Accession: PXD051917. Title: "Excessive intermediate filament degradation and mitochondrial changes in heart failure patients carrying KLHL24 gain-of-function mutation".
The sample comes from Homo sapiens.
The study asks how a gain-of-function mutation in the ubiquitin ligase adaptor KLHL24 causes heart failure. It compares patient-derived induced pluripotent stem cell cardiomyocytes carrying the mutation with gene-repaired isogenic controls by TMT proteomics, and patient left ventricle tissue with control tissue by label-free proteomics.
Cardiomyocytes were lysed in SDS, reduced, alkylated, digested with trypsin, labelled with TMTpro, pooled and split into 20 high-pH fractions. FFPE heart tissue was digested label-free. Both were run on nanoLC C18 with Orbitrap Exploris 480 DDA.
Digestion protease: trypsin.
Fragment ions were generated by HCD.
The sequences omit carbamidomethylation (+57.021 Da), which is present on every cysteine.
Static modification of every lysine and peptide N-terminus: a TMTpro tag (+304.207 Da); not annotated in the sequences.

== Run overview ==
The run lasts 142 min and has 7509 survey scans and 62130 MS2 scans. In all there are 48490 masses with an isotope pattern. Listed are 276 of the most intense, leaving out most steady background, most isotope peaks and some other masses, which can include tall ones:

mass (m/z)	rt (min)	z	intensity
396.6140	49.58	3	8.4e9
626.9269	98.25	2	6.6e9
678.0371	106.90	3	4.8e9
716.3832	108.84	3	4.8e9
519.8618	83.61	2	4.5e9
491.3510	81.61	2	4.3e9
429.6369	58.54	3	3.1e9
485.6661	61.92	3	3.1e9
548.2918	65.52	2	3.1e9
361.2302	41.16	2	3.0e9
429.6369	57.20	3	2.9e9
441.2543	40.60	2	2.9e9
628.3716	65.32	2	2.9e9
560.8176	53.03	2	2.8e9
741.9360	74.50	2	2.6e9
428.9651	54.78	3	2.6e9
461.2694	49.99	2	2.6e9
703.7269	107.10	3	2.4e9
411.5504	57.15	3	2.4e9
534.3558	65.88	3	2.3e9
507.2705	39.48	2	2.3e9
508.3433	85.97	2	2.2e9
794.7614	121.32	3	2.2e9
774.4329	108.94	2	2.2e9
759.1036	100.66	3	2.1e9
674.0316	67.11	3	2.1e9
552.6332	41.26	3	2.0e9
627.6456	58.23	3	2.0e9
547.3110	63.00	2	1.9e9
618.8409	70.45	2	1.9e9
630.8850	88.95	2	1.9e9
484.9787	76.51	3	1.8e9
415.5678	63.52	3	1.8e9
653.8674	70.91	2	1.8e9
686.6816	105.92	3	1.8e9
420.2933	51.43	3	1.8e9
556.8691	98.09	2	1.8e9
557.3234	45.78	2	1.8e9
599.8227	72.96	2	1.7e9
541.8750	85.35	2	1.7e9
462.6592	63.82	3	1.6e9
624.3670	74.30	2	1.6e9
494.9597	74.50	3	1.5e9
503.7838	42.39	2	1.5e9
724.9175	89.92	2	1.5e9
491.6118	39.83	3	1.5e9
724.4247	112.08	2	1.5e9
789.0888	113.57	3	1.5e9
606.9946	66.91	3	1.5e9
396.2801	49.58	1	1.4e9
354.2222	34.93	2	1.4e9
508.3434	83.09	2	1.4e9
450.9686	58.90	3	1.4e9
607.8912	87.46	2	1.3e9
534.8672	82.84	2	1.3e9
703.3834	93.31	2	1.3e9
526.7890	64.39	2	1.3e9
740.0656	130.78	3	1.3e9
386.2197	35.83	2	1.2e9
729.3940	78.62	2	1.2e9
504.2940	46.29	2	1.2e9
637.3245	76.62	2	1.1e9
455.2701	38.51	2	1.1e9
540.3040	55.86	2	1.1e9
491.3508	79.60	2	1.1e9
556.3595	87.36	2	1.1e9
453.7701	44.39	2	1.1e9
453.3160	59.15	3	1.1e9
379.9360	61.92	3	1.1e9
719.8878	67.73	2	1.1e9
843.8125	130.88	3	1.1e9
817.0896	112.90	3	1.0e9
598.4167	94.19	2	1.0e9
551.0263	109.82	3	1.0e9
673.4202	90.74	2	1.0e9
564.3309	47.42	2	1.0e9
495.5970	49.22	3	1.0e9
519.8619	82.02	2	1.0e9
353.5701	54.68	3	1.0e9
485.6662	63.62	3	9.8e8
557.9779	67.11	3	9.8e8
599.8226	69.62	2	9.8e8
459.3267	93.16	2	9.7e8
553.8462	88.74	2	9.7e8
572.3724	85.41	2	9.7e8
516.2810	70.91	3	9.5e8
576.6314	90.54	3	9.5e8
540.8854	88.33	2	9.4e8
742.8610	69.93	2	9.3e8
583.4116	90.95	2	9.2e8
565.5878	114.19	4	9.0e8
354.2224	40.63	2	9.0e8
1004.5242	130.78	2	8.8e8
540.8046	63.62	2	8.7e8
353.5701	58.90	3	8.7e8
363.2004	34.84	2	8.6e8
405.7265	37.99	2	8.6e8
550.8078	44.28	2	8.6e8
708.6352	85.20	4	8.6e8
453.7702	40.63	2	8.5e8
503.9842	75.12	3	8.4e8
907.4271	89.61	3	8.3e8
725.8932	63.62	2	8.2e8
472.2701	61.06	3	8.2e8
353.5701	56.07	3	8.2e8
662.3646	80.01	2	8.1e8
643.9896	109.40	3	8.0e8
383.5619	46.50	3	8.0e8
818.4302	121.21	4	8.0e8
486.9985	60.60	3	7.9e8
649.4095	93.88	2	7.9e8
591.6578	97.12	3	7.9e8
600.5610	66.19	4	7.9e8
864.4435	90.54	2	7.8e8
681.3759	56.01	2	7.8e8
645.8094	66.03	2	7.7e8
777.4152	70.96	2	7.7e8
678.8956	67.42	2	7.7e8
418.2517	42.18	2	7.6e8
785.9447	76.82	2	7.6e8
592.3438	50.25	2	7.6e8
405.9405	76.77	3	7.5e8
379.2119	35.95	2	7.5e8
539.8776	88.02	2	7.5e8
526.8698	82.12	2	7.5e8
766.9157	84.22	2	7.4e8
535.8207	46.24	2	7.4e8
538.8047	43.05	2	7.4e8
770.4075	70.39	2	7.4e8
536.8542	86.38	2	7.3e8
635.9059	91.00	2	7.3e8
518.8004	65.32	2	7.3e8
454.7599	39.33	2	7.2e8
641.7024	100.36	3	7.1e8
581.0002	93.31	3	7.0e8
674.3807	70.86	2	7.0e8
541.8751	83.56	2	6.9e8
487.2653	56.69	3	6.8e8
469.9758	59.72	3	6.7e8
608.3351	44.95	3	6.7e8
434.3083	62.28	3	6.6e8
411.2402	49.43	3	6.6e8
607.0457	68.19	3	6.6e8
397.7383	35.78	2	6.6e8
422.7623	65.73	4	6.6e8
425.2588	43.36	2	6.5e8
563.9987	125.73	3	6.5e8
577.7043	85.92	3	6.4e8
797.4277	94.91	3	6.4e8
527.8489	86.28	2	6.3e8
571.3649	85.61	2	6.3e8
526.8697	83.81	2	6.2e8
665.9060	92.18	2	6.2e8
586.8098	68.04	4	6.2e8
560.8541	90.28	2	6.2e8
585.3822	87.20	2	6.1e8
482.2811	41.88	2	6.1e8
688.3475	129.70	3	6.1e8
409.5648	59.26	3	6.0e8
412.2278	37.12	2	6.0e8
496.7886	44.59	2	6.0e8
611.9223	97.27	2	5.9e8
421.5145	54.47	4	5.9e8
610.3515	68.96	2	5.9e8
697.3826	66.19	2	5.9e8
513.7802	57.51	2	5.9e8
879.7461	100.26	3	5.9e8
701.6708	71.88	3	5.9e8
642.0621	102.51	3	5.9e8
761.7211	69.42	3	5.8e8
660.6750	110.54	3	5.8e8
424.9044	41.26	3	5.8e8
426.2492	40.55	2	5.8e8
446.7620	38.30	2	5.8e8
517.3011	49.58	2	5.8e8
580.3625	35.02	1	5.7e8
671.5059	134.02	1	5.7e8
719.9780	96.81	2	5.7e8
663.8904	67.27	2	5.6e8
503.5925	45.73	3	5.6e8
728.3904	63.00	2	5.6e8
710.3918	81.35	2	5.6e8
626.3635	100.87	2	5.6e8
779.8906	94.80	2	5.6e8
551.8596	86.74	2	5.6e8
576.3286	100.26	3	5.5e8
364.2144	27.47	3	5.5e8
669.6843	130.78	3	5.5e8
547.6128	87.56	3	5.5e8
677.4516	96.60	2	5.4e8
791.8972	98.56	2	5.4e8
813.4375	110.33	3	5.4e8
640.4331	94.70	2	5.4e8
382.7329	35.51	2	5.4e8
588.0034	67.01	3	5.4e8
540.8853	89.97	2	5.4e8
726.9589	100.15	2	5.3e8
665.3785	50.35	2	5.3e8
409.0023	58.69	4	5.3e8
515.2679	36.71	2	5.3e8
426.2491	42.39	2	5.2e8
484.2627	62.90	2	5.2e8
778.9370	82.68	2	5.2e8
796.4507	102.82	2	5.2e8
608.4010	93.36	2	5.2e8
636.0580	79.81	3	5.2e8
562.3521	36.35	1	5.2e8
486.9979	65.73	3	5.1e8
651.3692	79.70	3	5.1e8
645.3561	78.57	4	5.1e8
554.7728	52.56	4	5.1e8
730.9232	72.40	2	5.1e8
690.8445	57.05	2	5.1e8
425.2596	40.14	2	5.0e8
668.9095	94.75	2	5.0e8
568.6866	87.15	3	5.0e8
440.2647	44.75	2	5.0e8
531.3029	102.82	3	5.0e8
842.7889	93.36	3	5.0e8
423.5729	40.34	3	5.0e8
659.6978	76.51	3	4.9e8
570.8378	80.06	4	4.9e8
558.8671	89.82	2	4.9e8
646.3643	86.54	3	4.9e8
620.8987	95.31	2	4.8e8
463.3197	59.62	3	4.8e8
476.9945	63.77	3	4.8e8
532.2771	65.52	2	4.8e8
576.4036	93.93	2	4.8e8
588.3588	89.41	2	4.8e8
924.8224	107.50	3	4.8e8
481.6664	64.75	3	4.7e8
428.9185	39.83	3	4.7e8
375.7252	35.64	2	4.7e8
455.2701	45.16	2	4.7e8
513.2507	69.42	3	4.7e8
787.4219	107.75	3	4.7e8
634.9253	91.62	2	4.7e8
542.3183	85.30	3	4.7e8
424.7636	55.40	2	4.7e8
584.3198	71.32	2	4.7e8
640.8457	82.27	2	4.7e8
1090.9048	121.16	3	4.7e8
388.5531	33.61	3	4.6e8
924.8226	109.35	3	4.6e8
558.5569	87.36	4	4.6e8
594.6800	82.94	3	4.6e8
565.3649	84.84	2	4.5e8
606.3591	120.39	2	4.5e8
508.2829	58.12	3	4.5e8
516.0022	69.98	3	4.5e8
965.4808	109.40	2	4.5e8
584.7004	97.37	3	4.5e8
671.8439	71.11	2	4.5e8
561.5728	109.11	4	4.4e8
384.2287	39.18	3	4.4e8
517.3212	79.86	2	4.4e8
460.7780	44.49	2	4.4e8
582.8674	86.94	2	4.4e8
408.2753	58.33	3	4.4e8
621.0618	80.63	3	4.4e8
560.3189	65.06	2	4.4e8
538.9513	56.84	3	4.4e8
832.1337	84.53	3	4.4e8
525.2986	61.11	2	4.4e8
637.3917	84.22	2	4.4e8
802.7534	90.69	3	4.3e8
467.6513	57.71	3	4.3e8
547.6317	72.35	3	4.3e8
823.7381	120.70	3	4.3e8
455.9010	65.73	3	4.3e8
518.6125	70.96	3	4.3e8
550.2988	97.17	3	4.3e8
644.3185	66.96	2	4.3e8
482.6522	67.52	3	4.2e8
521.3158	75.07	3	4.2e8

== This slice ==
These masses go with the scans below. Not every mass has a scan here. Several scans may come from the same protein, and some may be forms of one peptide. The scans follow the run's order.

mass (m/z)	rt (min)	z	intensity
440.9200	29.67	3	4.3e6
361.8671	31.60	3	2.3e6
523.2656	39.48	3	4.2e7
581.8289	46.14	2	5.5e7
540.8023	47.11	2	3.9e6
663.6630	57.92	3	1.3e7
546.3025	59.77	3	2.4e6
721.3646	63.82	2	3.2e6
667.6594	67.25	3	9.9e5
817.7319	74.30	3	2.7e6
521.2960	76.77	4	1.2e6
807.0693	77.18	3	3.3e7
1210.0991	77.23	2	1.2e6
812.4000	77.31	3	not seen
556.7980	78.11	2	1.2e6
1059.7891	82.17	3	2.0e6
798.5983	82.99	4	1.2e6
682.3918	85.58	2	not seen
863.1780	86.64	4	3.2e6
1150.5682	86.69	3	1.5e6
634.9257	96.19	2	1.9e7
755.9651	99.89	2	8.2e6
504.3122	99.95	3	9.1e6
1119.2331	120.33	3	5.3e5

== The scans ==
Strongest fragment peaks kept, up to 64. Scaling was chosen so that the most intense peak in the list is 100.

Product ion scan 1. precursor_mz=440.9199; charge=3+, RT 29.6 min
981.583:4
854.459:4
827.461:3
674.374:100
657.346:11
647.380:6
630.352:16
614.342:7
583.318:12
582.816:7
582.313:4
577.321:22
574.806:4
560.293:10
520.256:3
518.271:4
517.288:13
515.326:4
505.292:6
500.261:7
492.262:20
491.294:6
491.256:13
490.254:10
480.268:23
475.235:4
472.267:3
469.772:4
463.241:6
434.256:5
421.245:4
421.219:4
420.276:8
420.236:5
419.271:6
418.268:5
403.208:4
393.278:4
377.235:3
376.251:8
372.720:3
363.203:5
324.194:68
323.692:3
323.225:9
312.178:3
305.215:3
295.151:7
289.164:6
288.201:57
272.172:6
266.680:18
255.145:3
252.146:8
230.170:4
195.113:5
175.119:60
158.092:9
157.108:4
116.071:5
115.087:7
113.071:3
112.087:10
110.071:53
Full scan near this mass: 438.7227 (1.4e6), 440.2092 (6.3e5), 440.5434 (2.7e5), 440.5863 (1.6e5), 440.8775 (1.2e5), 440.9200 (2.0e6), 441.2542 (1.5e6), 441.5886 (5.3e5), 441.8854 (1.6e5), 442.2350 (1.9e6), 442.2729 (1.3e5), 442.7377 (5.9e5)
Marked peaks:
175.119	y1 +R
312.178	y2 +H
480.268	y4 +PA
577.321	y5 +P
289.164	y5 2+
674.374	y6 +P
376.251	b1 +A
266.680	b2 2+ +R
647.380	b3 +D
324.194	b3 2+
372.720	b4 2+ +P
421.245	b5 2+ +P
469.772	b6 2+ +P
505.292	b7 2+ +A
157.108	y1-H2O
158.092	y1-NH3
295.151	y2-NH3
463.241	y4-NH3
560.293	y5-NH3
657.346	y6-NH3
515.326	b2-NH3
630.352	b3-NH3
195.113	int. PP
363.203	int. PPPA
403.208	int. PPAH
500.261	int. PPPAH
110.071	immonium H
112.087	immonium R-NH3
305.215	cleaved tag
Peptide matches: {"ARDPPPAHR": "99%"}

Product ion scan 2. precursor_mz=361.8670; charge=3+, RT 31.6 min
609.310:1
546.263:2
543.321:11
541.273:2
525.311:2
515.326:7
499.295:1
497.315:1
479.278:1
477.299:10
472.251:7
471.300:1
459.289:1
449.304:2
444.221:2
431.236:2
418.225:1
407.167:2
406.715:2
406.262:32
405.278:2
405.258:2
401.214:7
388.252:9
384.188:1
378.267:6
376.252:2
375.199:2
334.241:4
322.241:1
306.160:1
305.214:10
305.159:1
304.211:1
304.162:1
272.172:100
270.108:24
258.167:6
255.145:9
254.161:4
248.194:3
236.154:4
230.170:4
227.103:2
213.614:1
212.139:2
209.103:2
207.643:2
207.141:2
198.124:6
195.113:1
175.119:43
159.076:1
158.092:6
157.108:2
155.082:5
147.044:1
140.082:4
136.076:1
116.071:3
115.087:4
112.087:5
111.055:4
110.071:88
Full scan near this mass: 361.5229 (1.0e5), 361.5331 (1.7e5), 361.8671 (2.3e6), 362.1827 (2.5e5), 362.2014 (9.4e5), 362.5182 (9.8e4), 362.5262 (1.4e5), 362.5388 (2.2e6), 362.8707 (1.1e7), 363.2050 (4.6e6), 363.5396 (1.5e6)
Marked peaks:
175.119	y1 +R
272.172	y2 +P
444.221	y4 +GD
541.273	y5 +P
406.262	b1 +T
543.321	b2 +H
406.715	b5 2+ +PGD
157.108	y1-H2O
158.092	y1-NH3
254.161	y2-H2O
255.145	y2-NH3
525.311	b2-H2O
378.267	a1
515.326	a2
155.082	int. PG
270.108	int. PGD
407.167	int. HPGD
110.071	immonium H
112.087	immonium R-NH3
305.214	cleaved tag
Peptide matches: {"THPGDPR": "98%"}

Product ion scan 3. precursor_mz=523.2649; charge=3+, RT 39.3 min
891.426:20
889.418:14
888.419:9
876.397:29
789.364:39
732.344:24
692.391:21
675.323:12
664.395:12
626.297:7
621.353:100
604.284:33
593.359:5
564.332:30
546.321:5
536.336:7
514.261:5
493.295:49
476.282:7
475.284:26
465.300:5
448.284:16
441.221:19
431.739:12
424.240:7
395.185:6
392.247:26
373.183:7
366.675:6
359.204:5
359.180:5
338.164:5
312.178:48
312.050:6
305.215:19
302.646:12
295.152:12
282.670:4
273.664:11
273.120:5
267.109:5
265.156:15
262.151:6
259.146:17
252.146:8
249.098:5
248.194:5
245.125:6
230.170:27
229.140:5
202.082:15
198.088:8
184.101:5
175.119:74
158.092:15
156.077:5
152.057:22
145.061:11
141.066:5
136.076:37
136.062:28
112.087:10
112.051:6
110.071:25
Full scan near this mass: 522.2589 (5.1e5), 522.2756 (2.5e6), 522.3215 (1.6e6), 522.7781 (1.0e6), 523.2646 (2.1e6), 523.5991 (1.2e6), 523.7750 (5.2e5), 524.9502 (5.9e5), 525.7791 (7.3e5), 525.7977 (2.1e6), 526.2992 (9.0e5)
Marked peaks:
175.119	y1 +R
312.178	y2 +H
441.221	y3 +E
604.284	y4 +Y
302.646	y4 2+
675.323	y5 +A
338.164	y5 2+
732.344	y6 +G
366.675	y6 2+
789.364	y7 +G
395.185	y7 2+
876.397	y8 +S
392.247	b1 +S
493.295	b2 +T
564.332	b3 +A
621.353	b4 +G
692.391	b5 +A
158.092	y1-NH3
295.152	y2-NH3
475.284	b2-H2O
546.321	b3-H2O
465.300	a2
536.336	a3
593.359	a4
664.395	a5
145.061	int. SG
202.082	int. SGG
249.098	int. EH-H2O
267.109	int. EH
273.120	int. GASG
110.071	immonium H
112.087	immonium R-NH3
136.076	immonium Y
305.215	cleaved tag
Peptide matches: {"STAGASGGAYEHR": "99%"}

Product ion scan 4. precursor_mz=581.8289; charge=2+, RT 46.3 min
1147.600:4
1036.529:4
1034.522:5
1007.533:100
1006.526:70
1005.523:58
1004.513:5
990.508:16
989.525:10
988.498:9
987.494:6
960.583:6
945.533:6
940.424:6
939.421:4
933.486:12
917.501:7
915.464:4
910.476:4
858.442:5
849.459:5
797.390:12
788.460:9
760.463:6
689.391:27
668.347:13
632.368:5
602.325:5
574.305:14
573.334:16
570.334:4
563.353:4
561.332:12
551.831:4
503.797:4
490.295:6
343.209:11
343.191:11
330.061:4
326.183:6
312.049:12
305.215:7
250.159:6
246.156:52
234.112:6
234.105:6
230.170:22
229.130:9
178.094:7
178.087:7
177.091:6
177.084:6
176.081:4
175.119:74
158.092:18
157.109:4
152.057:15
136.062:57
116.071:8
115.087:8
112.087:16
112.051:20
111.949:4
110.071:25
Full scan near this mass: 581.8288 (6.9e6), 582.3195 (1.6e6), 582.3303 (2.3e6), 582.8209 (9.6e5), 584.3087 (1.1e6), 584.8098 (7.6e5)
Marked peaks:
175.119	y1 +R
246.156	y2 +A
602.325	y6
490.295	b3 +GGA
561.332	b4 +A
632.368	b5 +A
689.391	b6 +G
788.460	b7 +V
917.501	b8 +E
157.109	y1-H2O
158.092	y1-NH3
229.130	y2-NH3
760.463	a7
112.087	immonium R-NH3
305.215	cleaved tag
Peptide matches: {"GGAAAGVEAR": "99%"}

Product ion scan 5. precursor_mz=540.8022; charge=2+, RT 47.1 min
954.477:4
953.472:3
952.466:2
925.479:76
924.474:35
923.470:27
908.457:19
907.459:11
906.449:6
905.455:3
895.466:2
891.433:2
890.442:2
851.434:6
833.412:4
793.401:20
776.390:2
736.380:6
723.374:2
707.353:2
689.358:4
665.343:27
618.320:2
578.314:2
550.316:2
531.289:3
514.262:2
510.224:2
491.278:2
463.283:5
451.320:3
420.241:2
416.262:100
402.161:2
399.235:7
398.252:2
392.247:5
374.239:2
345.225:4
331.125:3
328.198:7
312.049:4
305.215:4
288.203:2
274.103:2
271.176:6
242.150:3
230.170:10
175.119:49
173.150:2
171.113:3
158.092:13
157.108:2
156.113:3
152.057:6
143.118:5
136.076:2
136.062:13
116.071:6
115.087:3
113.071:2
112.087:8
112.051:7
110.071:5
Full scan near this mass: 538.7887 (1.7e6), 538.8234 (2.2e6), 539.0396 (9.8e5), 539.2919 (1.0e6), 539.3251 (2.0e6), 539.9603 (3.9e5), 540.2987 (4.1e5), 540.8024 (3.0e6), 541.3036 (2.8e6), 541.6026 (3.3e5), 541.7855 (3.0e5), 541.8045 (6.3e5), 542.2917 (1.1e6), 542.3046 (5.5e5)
Marked peaks:
175.119	y1 +R
288.203	y2 +I
345.225	y3 +G
416.262	y4 +A
531.289	y5 +D
618.320	y6 +S
689.358	y7 +A
392.247	b1 +S
463.283	b2 +A
550.316	b3 +S
665.343	b4 +D
736.380	b5 +A
793.401	b6 +G
157.108	y1-H2O
158.092	y1-NH3
271.176	y2-NH3
328.198	y3-NH3
398.252	y4-H2O
399.235	y4-NH3
514.262	y5-NH3
143.118	int. GI-CO
171.113	int. GI
242.150	int. AGI
274.103	int. ASD
331.125	int. SDAG
112.087	immonium R-NH3
305.215	cleaved tag
Peptide matches: {"SASDAGIR": "99%"}

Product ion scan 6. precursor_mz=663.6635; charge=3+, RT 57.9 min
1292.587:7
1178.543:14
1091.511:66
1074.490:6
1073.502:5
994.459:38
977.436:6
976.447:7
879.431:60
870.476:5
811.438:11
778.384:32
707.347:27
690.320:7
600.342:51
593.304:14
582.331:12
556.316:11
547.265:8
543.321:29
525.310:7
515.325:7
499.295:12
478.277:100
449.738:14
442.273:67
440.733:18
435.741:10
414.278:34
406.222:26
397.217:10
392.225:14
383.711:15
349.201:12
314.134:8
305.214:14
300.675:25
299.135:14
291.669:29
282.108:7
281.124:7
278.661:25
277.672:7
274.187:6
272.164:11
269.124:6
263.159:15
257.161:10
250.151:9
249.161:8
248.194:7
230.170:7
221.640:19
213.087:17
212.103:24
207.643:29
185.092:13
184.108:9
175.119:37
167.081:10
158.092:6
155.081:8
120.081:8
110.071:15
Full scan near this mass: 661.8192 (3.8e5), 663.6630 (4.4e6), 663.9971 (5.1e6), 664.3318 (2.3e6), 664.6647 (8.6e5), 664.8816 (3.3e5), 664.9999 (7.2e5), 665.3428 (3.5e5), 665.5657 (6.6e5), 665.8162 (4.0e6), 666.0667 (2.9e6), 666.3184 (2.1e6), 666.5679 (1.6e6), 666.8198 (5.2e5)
Marked peaks:
175.119	y1 +R
274.187	y2 +V
478.277	y4 +GF
593.304	y5 +D
707.347	y6 +N
778.384	y7 +A
879.431	y8 +T
994.459	y9 +D
1091.511	y10 +P
1178.543	y11 +S
1292.587	y12 +N
442.273	b1 +H
221.640	b1 2+
543.321	b2 +T
272.164	b2 2+
600.342	b3 +G
300.675	b3 2+
349.201	b4 2+ +P
811.438	b5 +N
406.222	b5 2+
449.738	b6 2+ +S
158.092	y1-NH3
257.161	y2-NH3
690.320	y6-NH3
976.447	y9-H2O
977.436	y9-NH3
1073.502	y10-H2O
1074.490	y10-NH3
525.310	b2-H2O
263.159	b2-H2O 2+
582.331	b3-H2O
291.669	b3-H2O 2+
397.217	b5-H2O 2+
440.733	b6-H2O 2+
547.265	b8-NH3 2+
414.278	a1
515.325	a2
155.081	int. GP
167.081	int. SP-H2O
184.108	int. PN-CO
185.092	int. SP
212.103	int. PN
213.087	int. PD
269.124	int. GPN
281.124	int. PNS-H2O
299.135	int. PNS
314.134	int. PDT
110.071	immonium H
120.081	immonium F
305.214	cleaved tag
Peptide matches: {"HTGPNSPDTANDGFVR": "99%"}

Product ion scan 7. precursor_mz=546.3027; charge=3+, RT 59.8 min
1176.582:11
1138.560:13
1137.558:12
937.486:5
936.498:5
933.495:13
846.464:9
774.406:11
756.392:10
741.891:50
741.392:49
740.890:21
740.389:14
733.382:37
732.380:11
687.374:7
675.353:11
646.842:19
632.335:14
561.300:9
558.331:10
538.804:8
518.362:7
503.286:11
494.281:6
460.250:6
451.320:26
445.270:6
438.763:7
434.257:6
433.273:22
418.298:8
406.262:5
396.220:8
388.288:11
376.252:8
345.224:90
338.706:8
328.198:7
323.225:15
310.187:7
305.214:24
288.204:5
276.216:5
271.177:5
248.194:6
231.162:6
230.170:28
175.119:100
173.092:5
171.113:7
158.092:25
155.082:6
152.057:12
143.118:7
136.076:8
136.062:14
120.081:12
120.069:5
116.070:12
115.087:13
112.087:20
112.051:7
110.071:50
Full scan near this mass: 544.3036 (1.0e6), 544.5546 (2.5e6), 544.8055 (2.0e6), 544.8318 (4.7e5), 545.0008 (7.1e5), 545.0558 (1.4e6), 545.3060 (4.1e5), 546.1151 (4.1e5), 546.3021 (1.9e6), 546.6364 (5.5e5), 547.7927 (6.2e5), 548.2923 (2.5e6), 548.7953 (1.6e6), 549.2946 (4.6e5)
Marked peaks:
175.119	y1 +R
288.204	y2 +L
345.224	y3 +G
460.250	y4 +D
561.300	y5 +T
632.335	y6 +A
733.382	y7 +T
846.464	y8 +L
933.495	y9 +S
1176.582	y11 +NE
231.162	b1 2+ +R
396.220	b4 2+ +NES
503.286	b6 2+ +LT
538.804	b7 2+ +A
646.842	b9 2+ +TD
675.353	b10 2+ +G
158.092	y1-NH3
271.177	y2-NH3
328.198	y3-NH3
558.331	b2-NH3
687.374	b3-NH3
774.406	b4-NH3
494.281	b6-H2O 2+
143.118	int. GL-CO
155.082	int. TA-H2O
171.113	int. GL
173.092	int. TA
112.087	immonium R-NH3
305.214	cleaved tag
Peptide matches: {"RNESLTATDGLR": "99%"}

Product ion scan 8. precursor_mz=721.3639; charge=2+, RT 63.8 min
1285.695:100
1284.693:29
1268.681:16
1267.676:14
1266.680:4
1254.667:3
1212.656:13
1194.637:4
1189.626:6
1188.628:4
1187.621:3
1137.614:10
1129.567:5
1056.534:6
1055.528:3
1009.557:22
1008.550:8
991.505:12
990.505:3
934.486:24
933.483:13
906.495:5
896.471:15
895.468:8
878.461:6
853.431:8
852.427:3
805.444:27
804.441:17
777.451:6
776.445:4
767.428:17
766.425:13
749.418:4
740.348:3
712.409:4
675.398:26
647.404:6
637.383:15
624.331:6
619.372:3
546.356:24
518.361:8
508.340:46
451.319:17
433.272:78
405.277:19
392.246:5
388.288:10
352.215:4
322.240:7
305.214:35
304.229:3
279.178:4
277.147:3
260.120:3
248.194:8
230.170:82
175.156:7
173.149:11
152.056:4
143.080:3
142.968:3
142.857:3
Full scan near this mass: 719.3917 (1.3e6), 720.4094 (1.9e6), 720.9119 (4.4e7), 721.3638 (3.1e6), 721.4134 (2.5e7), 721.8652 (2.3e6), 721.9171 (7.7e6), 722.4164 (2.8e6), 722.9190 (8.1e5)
Marked peaks: nothing assigned
Peptide matches: no confident match

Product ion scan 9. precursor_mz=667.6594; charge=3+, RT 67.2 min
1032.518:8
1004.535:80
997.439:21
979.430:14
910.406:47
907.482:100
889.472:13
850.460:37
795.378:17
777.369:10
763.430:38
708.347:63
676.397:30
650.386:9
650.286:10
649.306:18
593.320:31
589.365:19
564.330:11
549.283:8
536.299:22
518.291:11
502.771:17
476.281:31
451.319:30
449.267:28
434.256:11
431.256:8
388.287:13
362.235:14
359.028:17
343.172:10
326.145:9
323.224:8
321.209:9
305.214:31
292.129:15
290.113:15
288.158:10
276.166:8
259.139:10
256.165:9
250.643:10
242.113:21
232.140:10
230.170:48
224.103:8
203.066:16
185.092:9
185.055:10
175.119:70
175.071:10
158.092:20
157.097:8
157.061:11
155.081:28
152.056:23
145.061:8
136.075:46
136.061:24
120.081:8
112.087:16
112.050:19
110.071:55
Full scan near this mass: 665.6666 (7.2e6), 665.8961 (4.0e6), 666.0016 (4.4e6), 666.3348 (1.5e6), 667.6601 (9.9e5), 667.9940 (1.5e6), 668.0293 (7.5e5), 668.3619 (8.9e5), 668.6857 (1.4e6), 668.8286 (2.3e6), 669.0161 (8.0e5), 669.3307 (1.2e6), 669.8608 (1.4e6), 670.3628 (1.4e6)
Marked peaks:
175.119	y1 +R
276.166	y2 +T
476.281	y4 +SL
589.365	y5 +L
676.397	y6 +S
763.430	y7 +S
850.460	y8 +S
907.482	y9 +G
1004.535	y10 +P
502.771	y10 2+
362.235	b1 +G
449.267	b2 +S
536.299	b3 +S
593.320	b4 +G
708.347	b5 +D
795.378	b6 +S
910.406	b7 +D
997.439	b8 +S
158.092	y1-NH3
259.139	y2-NH3
889.472	y9-H2O
431.256	b2-H2O
518.291	b3-H2O
777.369	b6-H2O
979.430	b8-H2O
145.061	int. SG
155.081	int. PG
157.061	int. SS-H2O
157.097	int. SP-CO
175.071	int. SS
185.055	int. DS-H2O
185.092	int. SP
203.066	int. DS
224.103	int. SPG-H2O
242.113	int. SPG
112.087	immonium R-NH3
305.214	cleaved tag
Peptide matches: {"GSSGDSDSPGSSSLSLTR": "99%"}

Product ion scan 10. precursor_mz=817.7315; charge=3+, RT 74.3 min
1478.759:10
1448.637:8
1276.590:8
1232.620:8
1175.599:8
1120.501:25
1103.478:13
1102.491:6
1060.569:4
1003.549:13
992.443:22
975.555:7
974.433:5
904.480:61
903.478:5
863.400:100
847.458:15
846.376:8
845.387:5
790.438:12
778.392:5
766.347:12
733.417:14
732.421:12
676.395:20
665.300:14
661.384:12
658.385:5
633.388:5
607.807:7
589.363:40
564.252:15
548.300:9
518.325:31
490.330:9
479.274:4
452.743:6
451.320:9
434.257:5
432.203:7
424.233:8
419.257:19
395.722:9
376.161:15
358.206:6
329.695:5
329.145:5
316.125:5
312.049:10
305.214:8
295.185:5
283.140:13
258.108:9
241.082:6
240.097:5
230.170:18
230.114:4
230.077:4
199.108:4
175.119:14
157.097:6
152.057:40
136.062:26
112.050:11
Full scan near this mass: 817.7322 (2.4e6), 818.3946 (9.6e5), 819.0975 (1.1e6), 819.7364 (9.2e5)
Marked peaks:
175.119	y1 +R
564.252	y4 +GNW(+31.99)
665.300	y5 +T
766.347	y6 +T
863.400	y7 +P
432.203	y7 2+
992.443	y8 +E
1120.501	y9 +Q
1276.590	y11 +GV
1448.637	y13 +GD
419.257	b1 +N
518.325	b2 +V
589.363	b3 +A
676.395	b4 +S
733.417	b5 +G
790.438	b6 +G
847.458	b7 +G
904.480	b8 +G
1003.549	b9 +V
1060.569	b10 +G
1175.599	b11 +D
1232.620	b12 +G
376.161	y2-NH3
845.387	y7-H2O
846.376	y7-NH3
974.433	y8-H2O
1102.491	y9-H2O
1103.478	y9-NH3
658.385	b4-H2O
490.330	a2
975.555	a9
157.097	int. GV
199.108	int. PT
230.077	int. GDG
230.114	int. QE-CO
240.097	int. QE-H2O
258.108	int. QE
329.145	int. GVGD
305.214	cleaved tag
Peptide matches: {"NVASGGGGVGDGVQEPTTGNW(+31.99)R": "90%"}

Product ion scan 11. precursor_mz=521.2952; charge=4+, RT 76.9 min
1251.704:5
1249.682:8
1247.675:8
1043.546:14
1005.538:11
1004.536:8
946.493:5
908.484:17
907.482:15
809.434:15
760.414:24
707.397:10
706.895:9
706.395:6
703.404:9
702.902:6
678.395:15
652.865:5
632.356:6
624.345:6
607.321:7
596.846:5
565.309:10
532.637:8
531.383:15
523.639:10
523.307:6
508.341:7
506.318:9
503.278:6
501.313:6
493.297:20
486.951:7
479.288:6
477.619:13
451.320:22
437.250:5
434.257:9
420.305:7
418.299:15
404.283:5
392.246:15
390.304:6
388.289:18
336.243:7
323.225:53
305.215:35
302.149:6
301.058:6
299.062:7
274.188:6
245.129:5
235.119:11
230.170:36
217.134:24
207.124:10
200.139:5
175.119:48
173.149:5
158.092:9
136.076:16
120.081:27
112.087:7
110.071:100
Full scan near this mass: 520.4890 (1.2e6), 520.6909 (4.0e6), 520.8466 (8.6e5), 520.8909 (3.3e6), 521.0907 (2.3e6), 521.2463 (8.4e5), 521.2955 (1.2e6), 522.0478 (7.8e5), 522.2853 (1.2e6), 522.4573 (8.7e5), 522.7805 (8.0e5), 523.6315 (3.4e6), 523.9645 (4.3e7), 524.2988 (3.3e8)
Marked peaks:
175.119	y1 +R
437.250	y3 +VY
565.309	y4 +Q
678.395	y5 +I
809.434	y6 +M
946.493	y7 +H
1043.546	y8 +P
607.321	b3 +MGN
158.092	y1-NH3
110.071	immonium H
112.087	immonium R-NH3
136.076	immonium Y
305.215	cleaved tag
Peptide matches: {"MGNKPHMIQVYR": "99%"}

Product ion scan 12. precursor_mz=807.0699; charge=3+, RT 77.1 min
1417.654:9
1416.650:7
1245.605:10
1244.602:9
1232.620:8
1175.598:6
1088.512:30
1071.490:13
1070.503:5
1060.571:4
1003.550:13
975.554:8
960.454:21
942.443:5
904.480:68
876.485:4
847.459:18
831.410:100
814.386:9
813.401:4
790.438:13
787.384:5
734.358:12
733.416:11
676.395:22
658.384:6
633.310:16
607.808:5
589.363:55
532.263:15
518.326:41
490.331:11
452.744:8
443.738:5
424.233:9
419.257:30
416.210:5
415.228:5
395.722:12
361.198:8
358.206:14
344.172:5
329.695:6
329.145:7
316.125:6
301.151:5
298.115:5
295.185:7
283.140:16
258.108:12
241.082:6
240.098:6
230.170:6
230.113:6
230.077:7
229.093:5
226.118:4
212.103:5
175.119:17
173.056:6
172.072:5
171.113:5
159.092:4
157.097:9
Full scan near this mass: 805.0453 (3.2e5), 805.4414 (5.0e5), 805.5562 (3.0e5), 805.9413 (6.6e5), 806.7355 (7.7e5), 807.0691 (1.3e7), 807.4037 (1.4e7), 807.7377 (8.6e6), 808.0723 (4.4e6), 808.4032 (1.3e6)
Against scan 10, the neutral mass is about 31.98 Da lighter. The peaks in common include scan 10's b6, b7, b8, b9, b10, b11, b12 and y1. Shifted by that mass, divided by the ion's charge: scan 10's y4 to 532.263, y5 to 633.310, y6 to 734.358, y7 to 831.410, y7 2+ to 416.210.
Marked peaks:
175.119	y1 +R
361.198	y2 +W
532.263	y4 +GN
633.310	y5 +T
734.358	y6 +T
831.410	y7 +P
416.210	y7 2+
960.454	y8 +E
1088.512	y9 +Q
1244.602	y11 +GV
1416.650	y13 +GD
419.257	b1 +N
518.326	b2 +V
589.363	b3 +A
676.395	b4 +S
733.416	b5 +G
790.438	b6 +G
847.459	b7 +G
904.480	b8 +G
1003.550	b9 +V
1060.571	b10 +G
1175.598	b11 +D
1232.620	b12 +G
344.172	y2-NH3
813.401	y7-H2O
814.386	y7-NH3
942.443	y8-H2O
1070.503	y9-H2O
1071.490	y9-NH3
658.384	b4-H2O
490.331	a2
876.485	a8
975.554	a9
157.097	int. GV
171.113	int. VA
172.072	int. GN
173.056	int. GD
229.093	int. GGGG
230.077	int. GDG
230.113	int. QE-CO
240.098	int. QE-H2O
258.108	int. QE
329.145	int. GVGD
159.092	immonium W
1245.605	y11 isotope
1417.654	y13 isotope
Peptide matches: {"NVASGGGGVGDGVQEPTTGNWR": "99%"}

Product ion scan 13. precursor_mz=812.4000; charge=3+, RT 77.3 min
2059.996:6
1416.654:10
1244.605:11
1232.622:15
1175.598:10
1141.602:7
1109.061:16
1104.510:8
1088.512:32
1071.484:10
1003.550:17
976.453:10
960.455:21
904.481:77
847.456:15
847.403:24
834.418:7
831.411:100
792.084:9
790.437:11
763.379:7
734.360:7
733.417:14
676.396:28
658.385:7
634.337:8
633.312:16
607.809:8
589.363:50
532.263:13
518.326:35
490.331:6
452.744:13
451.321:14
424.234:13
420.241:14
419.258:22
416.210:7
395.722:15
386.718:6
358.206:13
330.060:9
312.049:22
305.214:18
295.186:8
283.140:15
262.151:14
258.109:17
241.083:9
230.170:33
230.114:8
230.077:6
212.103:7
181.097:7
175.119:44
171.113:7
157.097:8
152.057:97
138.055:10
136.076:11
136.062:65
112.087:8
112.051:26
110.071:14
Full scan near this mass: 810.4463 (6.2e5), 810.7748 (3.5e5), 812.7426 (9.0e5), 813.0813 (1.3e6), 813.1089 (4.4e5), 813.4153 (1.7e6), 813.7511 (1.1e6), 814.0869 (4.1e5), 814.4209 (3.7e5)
Marked peaks: nothing assigned
Peptide matches: unassigned

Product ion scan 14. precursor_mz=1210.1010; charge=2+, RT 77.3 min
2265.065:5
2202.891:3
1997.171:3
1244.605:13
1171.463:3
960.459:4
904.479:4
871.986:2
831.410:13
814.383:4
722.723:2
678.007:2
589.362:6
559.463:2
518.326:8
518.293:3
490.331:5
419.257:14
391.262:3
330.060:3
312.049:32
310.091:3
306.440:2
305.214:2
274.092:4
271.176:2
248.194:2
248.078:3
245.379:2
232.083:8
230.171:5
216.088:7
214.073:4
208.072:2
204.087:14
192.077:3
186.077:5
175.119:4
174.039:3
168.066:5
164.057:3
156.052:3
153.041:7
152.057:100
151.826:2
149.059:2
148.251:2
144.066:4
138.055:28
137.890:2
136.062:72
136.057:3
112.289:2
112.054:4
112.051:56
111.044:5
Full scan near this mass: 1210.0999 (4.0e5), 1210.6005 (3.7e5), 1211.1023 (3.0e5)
Same neutral mass as scan 12, at another charge and at about the same time. Shared peaks include that scan's b1, b2, b3, b8, y1, y7, y8 and y11.
Marked peaks:
175.119	y1 +R
831.410	y7
960.459	y8 +E
1244.605	y11 +GVQ
419.257	b1 +N
518.326	b2 +V
589.362	b3 +A
904.479	b8
814.383	y7-NH3
391.262	a1
490.331	a2
305.214	cleaved tag
Peptide matches: {"NVASGGGGVGDGVQEPTTGNWR": "90%"}

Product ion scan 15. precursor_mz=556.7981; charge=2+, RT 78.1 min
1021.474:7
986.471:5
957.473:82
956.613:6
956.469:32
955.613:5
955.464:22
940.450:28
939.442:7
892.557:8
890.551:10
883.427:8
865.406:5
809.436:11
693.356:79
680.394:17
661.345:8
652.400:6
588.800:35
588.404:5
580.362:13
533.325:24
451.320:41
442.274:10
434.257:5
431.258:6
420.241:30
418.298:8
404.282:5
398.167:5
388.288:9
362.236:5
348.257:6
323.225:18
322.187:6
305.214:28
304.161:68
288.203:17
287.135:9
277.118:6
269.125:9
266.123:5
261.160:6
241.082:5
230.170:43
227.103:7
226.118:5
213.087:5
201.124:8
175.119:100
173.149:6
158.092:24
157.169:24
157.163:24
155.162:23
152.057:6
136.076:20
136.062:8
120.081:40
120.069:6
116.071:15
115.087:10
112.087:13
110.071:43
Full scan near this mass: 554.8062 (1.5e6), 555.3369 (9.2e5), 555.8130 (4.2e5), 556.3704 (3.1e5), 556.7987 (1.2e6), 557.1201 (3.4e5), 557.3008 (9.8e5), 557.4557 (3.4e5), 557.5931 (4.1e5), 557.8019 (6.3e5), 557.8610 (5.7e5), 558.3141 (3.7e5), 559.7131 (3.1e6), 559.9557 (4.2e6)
Marked peaks:
175.119	y1 +R
304.161	y2 +E
420.241	b1 +D
533.325	b2 +L
158.092	y1-NH3
287.135	y2-NH3
112.087	immonium R-NH3
305.214	cleaved tag
Peptide matches: {"DLSSTER with an M+1 precursor": "35%", "VSSGSSER": "5%"}
The fragments do not clearly separate these candidates.

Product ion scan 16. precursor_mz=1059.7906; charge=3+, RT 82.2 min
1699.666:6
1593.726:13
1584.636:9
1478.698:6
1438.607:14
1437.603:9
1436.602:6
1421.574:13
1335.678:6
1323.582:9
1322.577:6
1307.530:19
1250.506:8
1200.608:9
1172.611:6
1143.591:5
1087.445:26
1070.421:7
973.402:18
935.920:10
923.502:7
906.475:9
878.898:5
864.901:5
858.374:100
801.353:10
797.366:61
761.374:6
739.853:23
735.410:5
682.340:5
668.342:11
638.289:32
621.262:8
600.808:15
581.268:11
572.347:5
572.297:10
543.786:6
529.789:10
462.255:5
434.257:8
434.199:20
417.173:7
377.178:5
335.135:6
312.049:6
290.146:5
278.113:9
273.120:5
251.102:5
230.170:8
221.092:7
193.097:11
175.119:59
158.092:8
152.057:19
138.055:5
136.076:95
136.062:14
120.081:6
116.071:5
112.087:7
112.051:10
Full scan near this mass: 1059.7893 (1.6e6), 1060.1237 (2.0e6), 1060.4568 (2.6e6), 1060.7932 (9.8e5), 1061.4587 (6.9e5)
Marked peaks:
175.119	y1 +R
290.146	y2 +D
377.178	y3 +S
434.199	y4 +G
581.268	y5 +F
638.289	y6 +G
801.353	y7 +Y
858.374	y8 +G
973.402	y9 +D
1087.445	y10 +N
1250.506	y11 +Y
1307.530	y12 +G
1421.574	y13 +N
1584.636	y14 +Y
1699.666	y15 +D
923.502	b7
462.255	b7 2+
543.786	b8 2+ +Y
1143.591	b9 +G
572.297	b9 2+
1200.608	b10 +G
600.808	b10 2+
682.340	b11 2+ +Y
1478.698	b12 +D
739.853	b12 2+
1593.726	b13 +D
797.366	b13 2+
878.898	b14 2+ +Y
935.920	b15 2+ +N
158.092	y1-NH3
273.120	y2-NH3
417.173	y4-NH3
621.262	y6-NH3
1070.421	y10-NH3
572.347	b3-NH3
735.410	b4-NH3
906.475	b7-NH3
1172.611	a10
193.097	int. YG-CO
221.092	int. YG
278.113	int. YN
335.135	int. YNG
112.087	immonium R-NH3
120.081	immonium F
136.076	immonium Y
Peptide matches: {"RGAYGGGYGGYDDYNGYNDGYGFGSDR": "99%"}

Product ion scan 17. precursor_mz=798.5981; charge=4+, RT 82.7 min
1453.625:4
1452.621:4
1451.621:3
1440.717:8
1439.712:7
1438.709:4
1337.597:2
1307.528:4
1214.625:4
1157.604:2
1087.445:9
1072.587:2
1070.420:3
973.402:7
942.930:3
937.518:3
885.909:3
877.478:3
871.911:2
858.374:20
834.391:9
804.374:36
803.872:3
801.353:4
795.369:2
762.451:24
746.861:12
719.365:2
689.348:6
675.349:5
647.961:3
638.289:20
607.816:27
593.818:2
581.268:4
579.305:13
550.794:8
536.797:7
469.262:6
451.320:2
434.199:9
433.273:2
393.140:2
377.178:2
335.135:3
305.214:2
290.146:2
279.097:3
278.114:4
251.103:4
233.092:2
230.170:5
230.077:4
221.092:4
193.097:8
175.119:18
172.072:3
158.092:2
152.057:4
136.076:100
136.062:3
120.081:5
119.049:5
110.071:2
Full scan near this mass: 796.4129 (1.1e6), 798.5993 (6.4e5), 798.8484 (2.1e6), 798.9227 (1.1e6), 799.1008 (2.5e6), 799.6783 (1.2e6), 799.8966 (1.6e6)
Against scan 16, the neutral mass is about 14.01 Da heavier. Recurring here: scan 16's y4, y5, y6, y7, y8, y9, y10 and y12. Moved by the same mass, divided by the ion's charge: that scan's b7 to 937.518, b7 2+ to 469.262, b8 2+ to 550.794, b9 to 1157.604, b9 2+ to 579.305.
Marked peaks:
175.119	y1 +R
290.146	y2 +D
377.178	y3 +S
434.199	y4 +G
581.268	y5 +F
638.289	y6 +G
801.353	y7 +Y
858.374	y8 +G
973.402	y9 +D
1087.445	y10 +N
1307.528	y12 +GY
937.518	b7
469.262	b7 2+
550.794	b8 2+ +Y
1157.604	b9 +G
579.305	b9 2+
1214.625	b10 +G
607.816	b10 2+
689.348	b11 2+ +Y
746.861	b12 2+ +D
804.374	b13 2+ +D
885.909	b14 2+ +Y
942.930	b15 2+ +N
1451.621	b25 2+
158.092	y1-NH3
1070.420	y10-NH3
795.369	b13-H2O 2+
172.072	int. NG
193.097	int. YG-CO
221.092	int. YG
230.077	int. ND
251.103	int. YD-CO
278.114	int. YN
279.097	int. YD
335.135	int. YNG
393.140	int. DYN
120.081	immonium F
136.076	immonium Y
305.214	cleaved tag
Peptide matches: {"R(+14.02)GAYGGGYGGYDDYNGYNDGYGFGSDR": "80%"}

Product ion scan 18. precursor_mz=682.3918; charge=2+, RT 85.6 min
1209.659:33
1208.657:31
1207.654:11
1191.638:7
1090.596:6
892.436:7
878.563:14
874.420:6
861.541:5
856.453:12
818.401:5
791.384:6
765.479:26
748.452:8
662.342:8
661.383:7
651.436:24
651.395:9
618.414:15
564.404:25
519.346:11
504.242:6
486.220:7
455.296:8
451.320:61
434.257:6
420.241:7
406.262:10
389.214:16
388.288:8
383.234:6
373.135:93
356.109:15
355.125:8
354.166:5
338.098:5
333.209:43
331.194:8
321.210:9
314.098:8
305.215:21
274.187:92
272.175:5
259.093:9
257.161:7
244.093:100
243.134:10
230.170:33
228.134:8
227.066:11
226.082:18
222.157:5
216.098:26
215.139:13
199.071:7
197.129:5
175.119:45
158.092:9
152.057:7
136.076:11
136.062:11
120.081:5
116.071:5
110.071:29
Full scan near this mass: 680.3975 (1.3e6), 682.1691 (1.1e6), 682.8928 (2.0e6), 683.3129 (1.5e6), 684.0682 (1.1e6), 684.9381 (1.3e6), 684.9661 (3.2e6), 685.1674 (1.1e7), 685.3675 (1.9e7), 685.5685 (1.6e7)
Marked peaks:
175.119	y1 +R
274.187	y2 +V
389.214	y3 +D
504.242	y4 +D
406.262	b1 +T
519.346	b2 +L
618.414	b3 +V
1090.596	b7
158.092	y1-NH3
257.161	y2-NH3
305.215	cleaved tag
Peptide matches: {"TLVIEDDVR": "99%"}

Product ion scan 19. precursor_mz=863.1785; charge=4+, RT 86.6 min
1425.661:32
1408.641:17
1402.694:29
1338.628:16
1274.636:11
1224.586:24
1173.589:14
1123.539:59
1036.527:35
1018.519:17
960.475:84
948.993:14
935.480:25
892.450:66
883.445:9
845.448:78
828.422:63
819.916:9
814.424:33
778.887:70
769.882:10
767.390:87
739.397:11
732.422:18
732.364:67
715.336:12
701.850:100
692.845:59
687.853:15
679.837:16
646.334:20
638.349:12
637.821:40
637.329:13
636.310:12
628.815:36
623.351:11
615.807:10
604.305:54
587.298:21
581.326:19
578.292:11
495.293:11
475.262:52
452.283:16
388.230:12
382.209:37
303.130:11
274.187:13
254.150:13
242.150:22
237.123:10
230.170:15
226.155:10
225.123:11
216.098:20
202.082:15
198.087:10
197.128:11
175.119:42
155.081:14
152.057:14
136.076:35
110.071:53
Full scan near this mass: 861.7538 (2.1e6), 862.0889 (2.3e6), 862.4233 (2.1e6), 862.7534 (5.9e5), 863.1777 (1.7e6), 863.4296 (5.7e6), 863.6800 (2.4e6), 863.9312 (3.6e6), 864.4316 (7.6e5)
Marked peaks:
175.119	y1 +R
274.187	y2 +V
388.230	y3 +N
475.262	y4 +S
604.305	y5 +E
732.364	y6 +Q
845.448	y7 +L
960.475	y8 +D
1123.539	y9 +Y
1224.586	y10 +T
1338.628	y11 +N
1425.661	y12 +S
452.283	b1 +F
581.326	b2 +E
638.349	b3 +G
767.390	b4 +E
935.480	b6 +PA
1036.527	b7 +T
1173.589	b8 +H
587.298	b8 2+
1274.636	b9 +T
637.821	b9 2+
1402.694	b10 +Q
701.850	b10 2+
778.887	b12 2+ +PG
828.422	b13 2+ +V
892.450	b14 2+ +Q
948.993	b15 2+ +L
715.336	y6-NH3
1408.641	y12-NH3
1018.519	b7-H2O
578.292	b8-H2O 2+
628.815	b9-H2O 2+
692.845	b10-H2O 2+
769.882	b12-H2O 2+
819.916	b13-NH3 2+
883.445	b14-H2O 2+
739.397	a4
155.081	int. PG
198.087	int. QS-H2O
202.082	int. SN
216.098	int. QS
242.150	int. QL
254.150	int. PGV
303.130	int. SNT
382.209	int. QPGV
495.293	int. PGVQL
623.351	int. PGVQLQ
636.310	int. PATHTQ
110.071	immonium H
136.076	immonium Y
Peptide matches: {"FEGEPATHTQPGVQLQSNTYDLQESNVR": "99%"}

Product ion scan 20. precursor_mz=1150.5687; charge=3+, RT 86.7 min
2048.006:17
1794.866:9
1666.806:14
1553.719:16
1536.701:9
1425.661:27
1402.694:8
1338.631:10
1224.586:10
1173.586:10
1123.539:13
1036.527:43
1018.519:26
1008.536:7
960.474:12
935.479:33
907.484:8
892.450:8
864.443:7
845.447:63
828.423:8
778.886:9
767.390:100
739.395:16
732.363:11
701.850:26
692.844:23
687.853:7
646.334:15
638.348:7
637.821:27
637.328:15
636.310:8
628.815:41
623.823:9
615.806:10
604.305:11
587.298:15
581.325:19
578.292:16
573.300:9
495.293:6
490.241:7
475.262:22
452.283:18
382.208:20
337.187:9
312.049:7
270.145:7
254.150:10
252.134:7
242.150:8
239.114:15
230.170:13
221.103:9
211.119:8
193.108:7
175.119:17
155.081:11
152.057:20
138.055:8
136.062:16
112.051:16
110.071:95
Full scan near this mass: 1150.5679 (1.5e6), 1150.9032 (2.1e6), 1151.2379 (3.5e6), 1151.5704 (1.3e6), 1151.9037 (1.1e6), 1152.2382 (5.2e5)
Same neutral mass as scan 19, in a different charge state and at about the same time. Recurring here: scan 19's y5, y6, y7, y8, y9, y10, y11 and y12.
Marked peaks:
175.119	y1 +R
475.262	y4 +SNV
604.305	y5 +E
732.363	y6 +Q
845.447	y7 +L
960.474	y8 +D
1123.539	y9 +Y
1224.586	y10 +T
1338.631	y11 +N
1425.661	y12 +S
1553.719	y13 +Q
1666.806	y14 +L
1794.866	y15 +Q
2048.006	y18 +PGV
452.283	b1 +F
581.325	b2 +E
638.348	b3 +G
767.390	b4 +E
864.443	b5 +P
935.479	b6 +A
1036.527	b7 +T
1173.586	b8 +H
587.298	b8 2+
637.821	b9 2+ +T
1402.694	b10 +Q
701.850	b10 2+
778.886	b12 2+ +PG
828.423	b13 2+ +V
892.450	b14 2+ +Q
1536.701	y13-NH3
1018.519	b7-H2O
578.292	b8-H2O 2+
628.815	b9-H2O 2+
692.844	b10-H2O 2+
739.395	a4
907.484	a6
1008.536	a7
155.081	int. PG
211.119	int. TH-CO
221.103	int. TH-H2O
239.114	int. TH
242.150	int. QL
252.134	int. PAT-H2O
254.150	int. PGV
270.145	int. PAT
382.208	int. QPGV
495.293	int. PGVQL
636.310	int. PATHTQ
110.071	immonium H
Peptide matches: {"FEGEPATHTQPGVQLQSNTYDLQESNVR": "99%"}

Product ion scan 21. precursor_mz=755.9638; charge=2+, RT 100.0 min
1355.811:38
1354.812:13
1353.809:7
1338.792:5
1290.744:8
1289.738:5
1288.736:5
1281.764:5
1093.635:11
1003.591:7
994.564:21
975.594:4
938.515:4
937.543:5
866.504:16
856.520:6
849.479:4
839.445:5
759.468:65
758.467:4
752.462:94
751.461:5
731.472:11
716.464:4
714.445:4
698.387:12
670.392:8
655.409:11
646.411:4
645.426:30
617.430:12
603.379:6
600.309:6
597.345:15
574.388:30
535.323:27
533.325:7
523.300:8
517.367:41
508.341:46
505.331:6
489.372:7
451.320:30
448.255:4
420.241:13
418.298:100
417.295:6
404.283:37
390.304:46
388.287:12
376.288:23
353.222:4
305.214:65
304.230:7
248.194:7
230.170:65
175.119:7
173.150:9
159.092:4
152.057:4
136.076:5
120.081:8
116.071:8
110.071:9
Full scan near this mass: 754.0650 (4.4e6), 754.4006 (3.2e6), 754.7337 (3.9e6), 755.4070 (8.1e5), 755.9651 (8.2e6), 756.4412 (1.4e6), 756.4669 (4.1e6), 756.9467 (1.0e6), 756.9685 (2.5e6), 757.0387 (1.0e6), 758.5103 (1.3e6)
Marked peaks:
451.320	y1 +K
508.341	y2 +G
655.409	y3 +F
752.462	y4 +P
866.504	y5 +N
937.543	y6 +A
994.564	y7 +G
1093.635	y8 +V
418.298	b1 +L
517.367	b2 +V
574.388	b3 +G
645.426	b4 +A
759.468	b5 +N
856.520	b6 +P
1003.591	b7 +F
849.479	y5-NH3
390.304	a1
489.372	a2
617.430	a4
731.472	a5
975.594	a7
120.081	immonium F
305.214	cleaved tag
Peptide matches: {"LVGANPFGK": "99%"}

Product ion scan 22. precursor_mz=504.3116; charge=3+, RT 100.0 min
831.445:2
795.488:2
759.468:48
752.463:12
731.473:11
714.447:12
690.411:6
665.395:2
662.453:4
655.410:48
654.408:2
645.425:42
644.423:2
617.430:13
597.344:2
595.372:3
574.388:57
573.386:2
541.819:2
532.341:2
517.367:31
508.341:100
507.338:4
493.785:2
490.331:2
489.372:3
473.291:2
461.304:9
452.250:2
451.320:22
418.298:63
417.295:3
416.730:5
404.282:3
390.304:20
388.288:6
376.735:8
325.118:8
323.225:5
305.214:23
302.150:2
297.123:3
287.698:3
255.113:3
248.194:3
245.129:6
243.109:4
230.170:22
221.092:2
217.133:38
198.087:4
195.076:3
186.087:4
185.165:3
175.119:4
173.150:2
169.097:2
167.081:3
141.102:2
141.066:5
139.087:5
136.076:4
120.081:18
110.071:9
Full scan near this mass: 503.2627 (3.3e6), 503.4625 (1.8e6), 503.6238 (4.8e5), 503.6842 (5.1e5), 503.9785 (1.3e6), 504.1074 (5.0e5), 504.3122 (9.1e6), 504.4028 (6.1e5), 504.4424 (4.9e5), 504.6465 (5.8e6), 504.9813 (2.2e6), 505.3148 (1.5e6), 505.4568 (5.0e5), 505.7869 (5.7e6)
The same neutral mass as scan 21, in a different charge state and at about the same time. Shared peaks include scan 21's b2, b3, b4, b5, y1, y2, y3 and y4.
Marked peaks:
451.320	y1 +K
508.341	y2 +G
655.410	y3 +F
752.463	y4 +P
376.735	y4 2+
418.298	b1 +L
517.367	b2 +V
574.388	b3 +G
645.425	b4 +A
759.468	b5 +N
490.331	y2-H2O
390.304	a1
489.372	a2
617.430	a4
731.473	a5
186.087	int. AN
217.133	int. PF-CO
243.109	int. GAN
245.129	int. PF
302.150	int. PFG
120.081	immonium F
305.214	cleaved tag
Peptide matches: {"LVGANPFGK": "99%"}

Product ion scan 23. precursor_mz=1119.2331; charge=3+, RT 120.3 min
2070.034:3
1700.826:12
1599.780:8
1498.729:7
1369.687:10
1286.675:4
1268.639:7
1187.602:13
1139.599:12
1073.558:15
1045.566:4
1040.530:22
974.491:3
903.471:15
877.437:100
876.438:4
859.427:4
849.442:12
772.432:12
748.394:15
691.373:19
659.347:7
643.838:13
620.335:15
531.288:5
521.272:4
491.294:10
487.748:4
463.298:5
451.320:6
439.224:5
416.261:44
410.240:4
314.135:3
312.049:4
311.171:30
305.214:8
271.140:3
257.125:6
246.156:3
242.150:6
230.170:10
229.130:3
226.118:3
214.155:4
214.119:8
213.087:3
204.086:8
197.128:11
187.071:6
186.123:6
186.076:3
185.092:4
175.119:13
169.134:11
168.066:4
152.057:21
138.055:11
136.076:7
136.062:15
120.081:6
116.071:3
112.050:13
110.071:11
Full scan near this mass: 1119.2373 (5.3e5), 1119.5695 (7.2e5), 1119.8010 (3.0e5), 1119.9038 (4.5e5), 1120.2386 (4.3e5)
Marked peaks:
175.119	y1 +R
246.156	y2 +A
416.261	y4 +GI
531.288	y5 +D
659.347	y6 +Q
772.432	y7 +L
903.471	y8 +M
1040.530	y9 +H
1139.599	y10 +V
1268.639	y11 +E
1369.687	y12 +T
1498.729	y13 +E
1599.780	y14 +T
1700.826	y15 +T
2070.034	y19
491.294	b1 +W
620.335	b2 +E
691.373	b3 +A
748.394	b4 +G
877.437	b5 +E
974.491	b6 +P
1073.558	b7 +V
1187.602	b8 +N
1286.675	b9 +V
229.130	y2-NH3
859.427	b5-H2O
463.298	a1
849.442	a5
1045.566	a7
169.134	int. PV-CO
186.123	int. VN-CO
187.071	int. GE
197.128	int. PV
214.119	int. VN
214.155	int. QL-CO
242.150	int. QL
257.125	int. GAQ
271.140	int. NVG
311.171	int. PVN
410.240	int. PVNV
110.071	immonium H
305.214	cleaved tag
Peptide matches: {"WEAGEPVNVGAQLTTETEVHMLQDGIAR": "99%"}

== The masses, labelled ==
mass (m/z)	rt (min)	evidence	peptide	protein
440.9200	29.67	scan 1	ARDPPPAHR	MTCH1
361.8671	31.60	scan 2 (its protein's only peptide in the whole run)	THPGDPR	POLD4 (rests on one peptide)
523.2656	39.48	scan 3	STAGASGGAYEHR	HNRNPH1
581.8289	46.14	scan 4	GGAAAGVEAR	MTCH1
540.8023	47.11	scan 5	SASDAGIR	SH3PXD2A
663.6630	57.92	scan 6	HTGPNSPDTANDGFVR	HNRNPH1 (or a close relative)
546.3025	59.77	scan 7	RNESLTATDGLR	SH3PXD2A
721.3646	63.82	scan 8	unassigned	-
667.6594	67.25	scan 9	GSSGDSDSPGSSSLSLTR	SH3PXD2A
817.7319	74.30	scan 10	NVASGGGGVGDGVQEPTTGNW(+31.99)R	DNM1L
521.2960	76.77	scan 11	MGNKPHMIQVYR	ATP13A1
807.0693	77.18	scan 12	NVASGGGGVGDGVQEPTTGNWR	DNM1L
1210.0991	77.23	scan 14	NVASGGGGVGDGVQEPTTGNWR	DNM1L
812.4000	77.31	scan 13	unassigned	-
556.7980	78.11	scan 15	DLSSTER with an M+1 precursor (only a guess)	-
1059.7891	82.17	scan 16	RGAYGGGYGGYDDYNGYNDGYGFGSDR	HNRNPH1
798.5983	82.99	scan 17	R(+14.02)GAYGGGYGGYDDYNGYNDGYGFGSDR (uncertain)	HNRNPH1, if the peptide is right
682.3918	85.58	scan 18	TLVIEDDVR	COLGALT2
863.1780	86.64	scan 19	FEGEPATHTQPGVQLQSNTYDLQESNVR	SEPTIN6
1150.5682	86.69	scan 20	FEGEPATHTQPGVQLQSNTYDLQESNVR	SEPTIN6
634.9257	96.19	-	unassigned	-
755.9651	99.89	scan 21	LVGANPFGK	COLGALT2
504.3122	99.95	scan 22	LVGANPFGK	COLGALT2
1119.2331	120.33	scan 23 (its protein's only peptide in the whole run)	WEAGEPVNVGAQLTTETEVHMLQDGIAR	RIOX1 (rests on one peptide)

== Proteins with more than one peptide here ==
- Scans 1 and 4: 2 peptides of Mitochondrial carrier homolog 1 (MTCH1, Q9NZJ7). These scans cover residues 30-48 of its 389 residues.
- Scans 3, 6 and 16: 3 peptides of Heterogeneous nuclear ribonucleoprotein H (HNRNPH1, P31943). These scans cover residues 99-114, 233-259 and 363-375 of its 449 residues. 1 of the peptides could also come from a close relative. Scan 17 may belong here too.
- Scans 5, 7 and 9: 3 peptides of SH3 and PX domain-containing protein 2A (SH3PXD2A, Q5TCZ1). These scans cover residues 637-654, 722-729 and 999-1010 of its 1133 residues.
- Scans 18, 21 and 22: 2 peptides of Procollagen galactosyltransferase 2 (COLGALT2, Q8IYK4). These scans cover residues 432-440 and 510-518 of its 626 residues.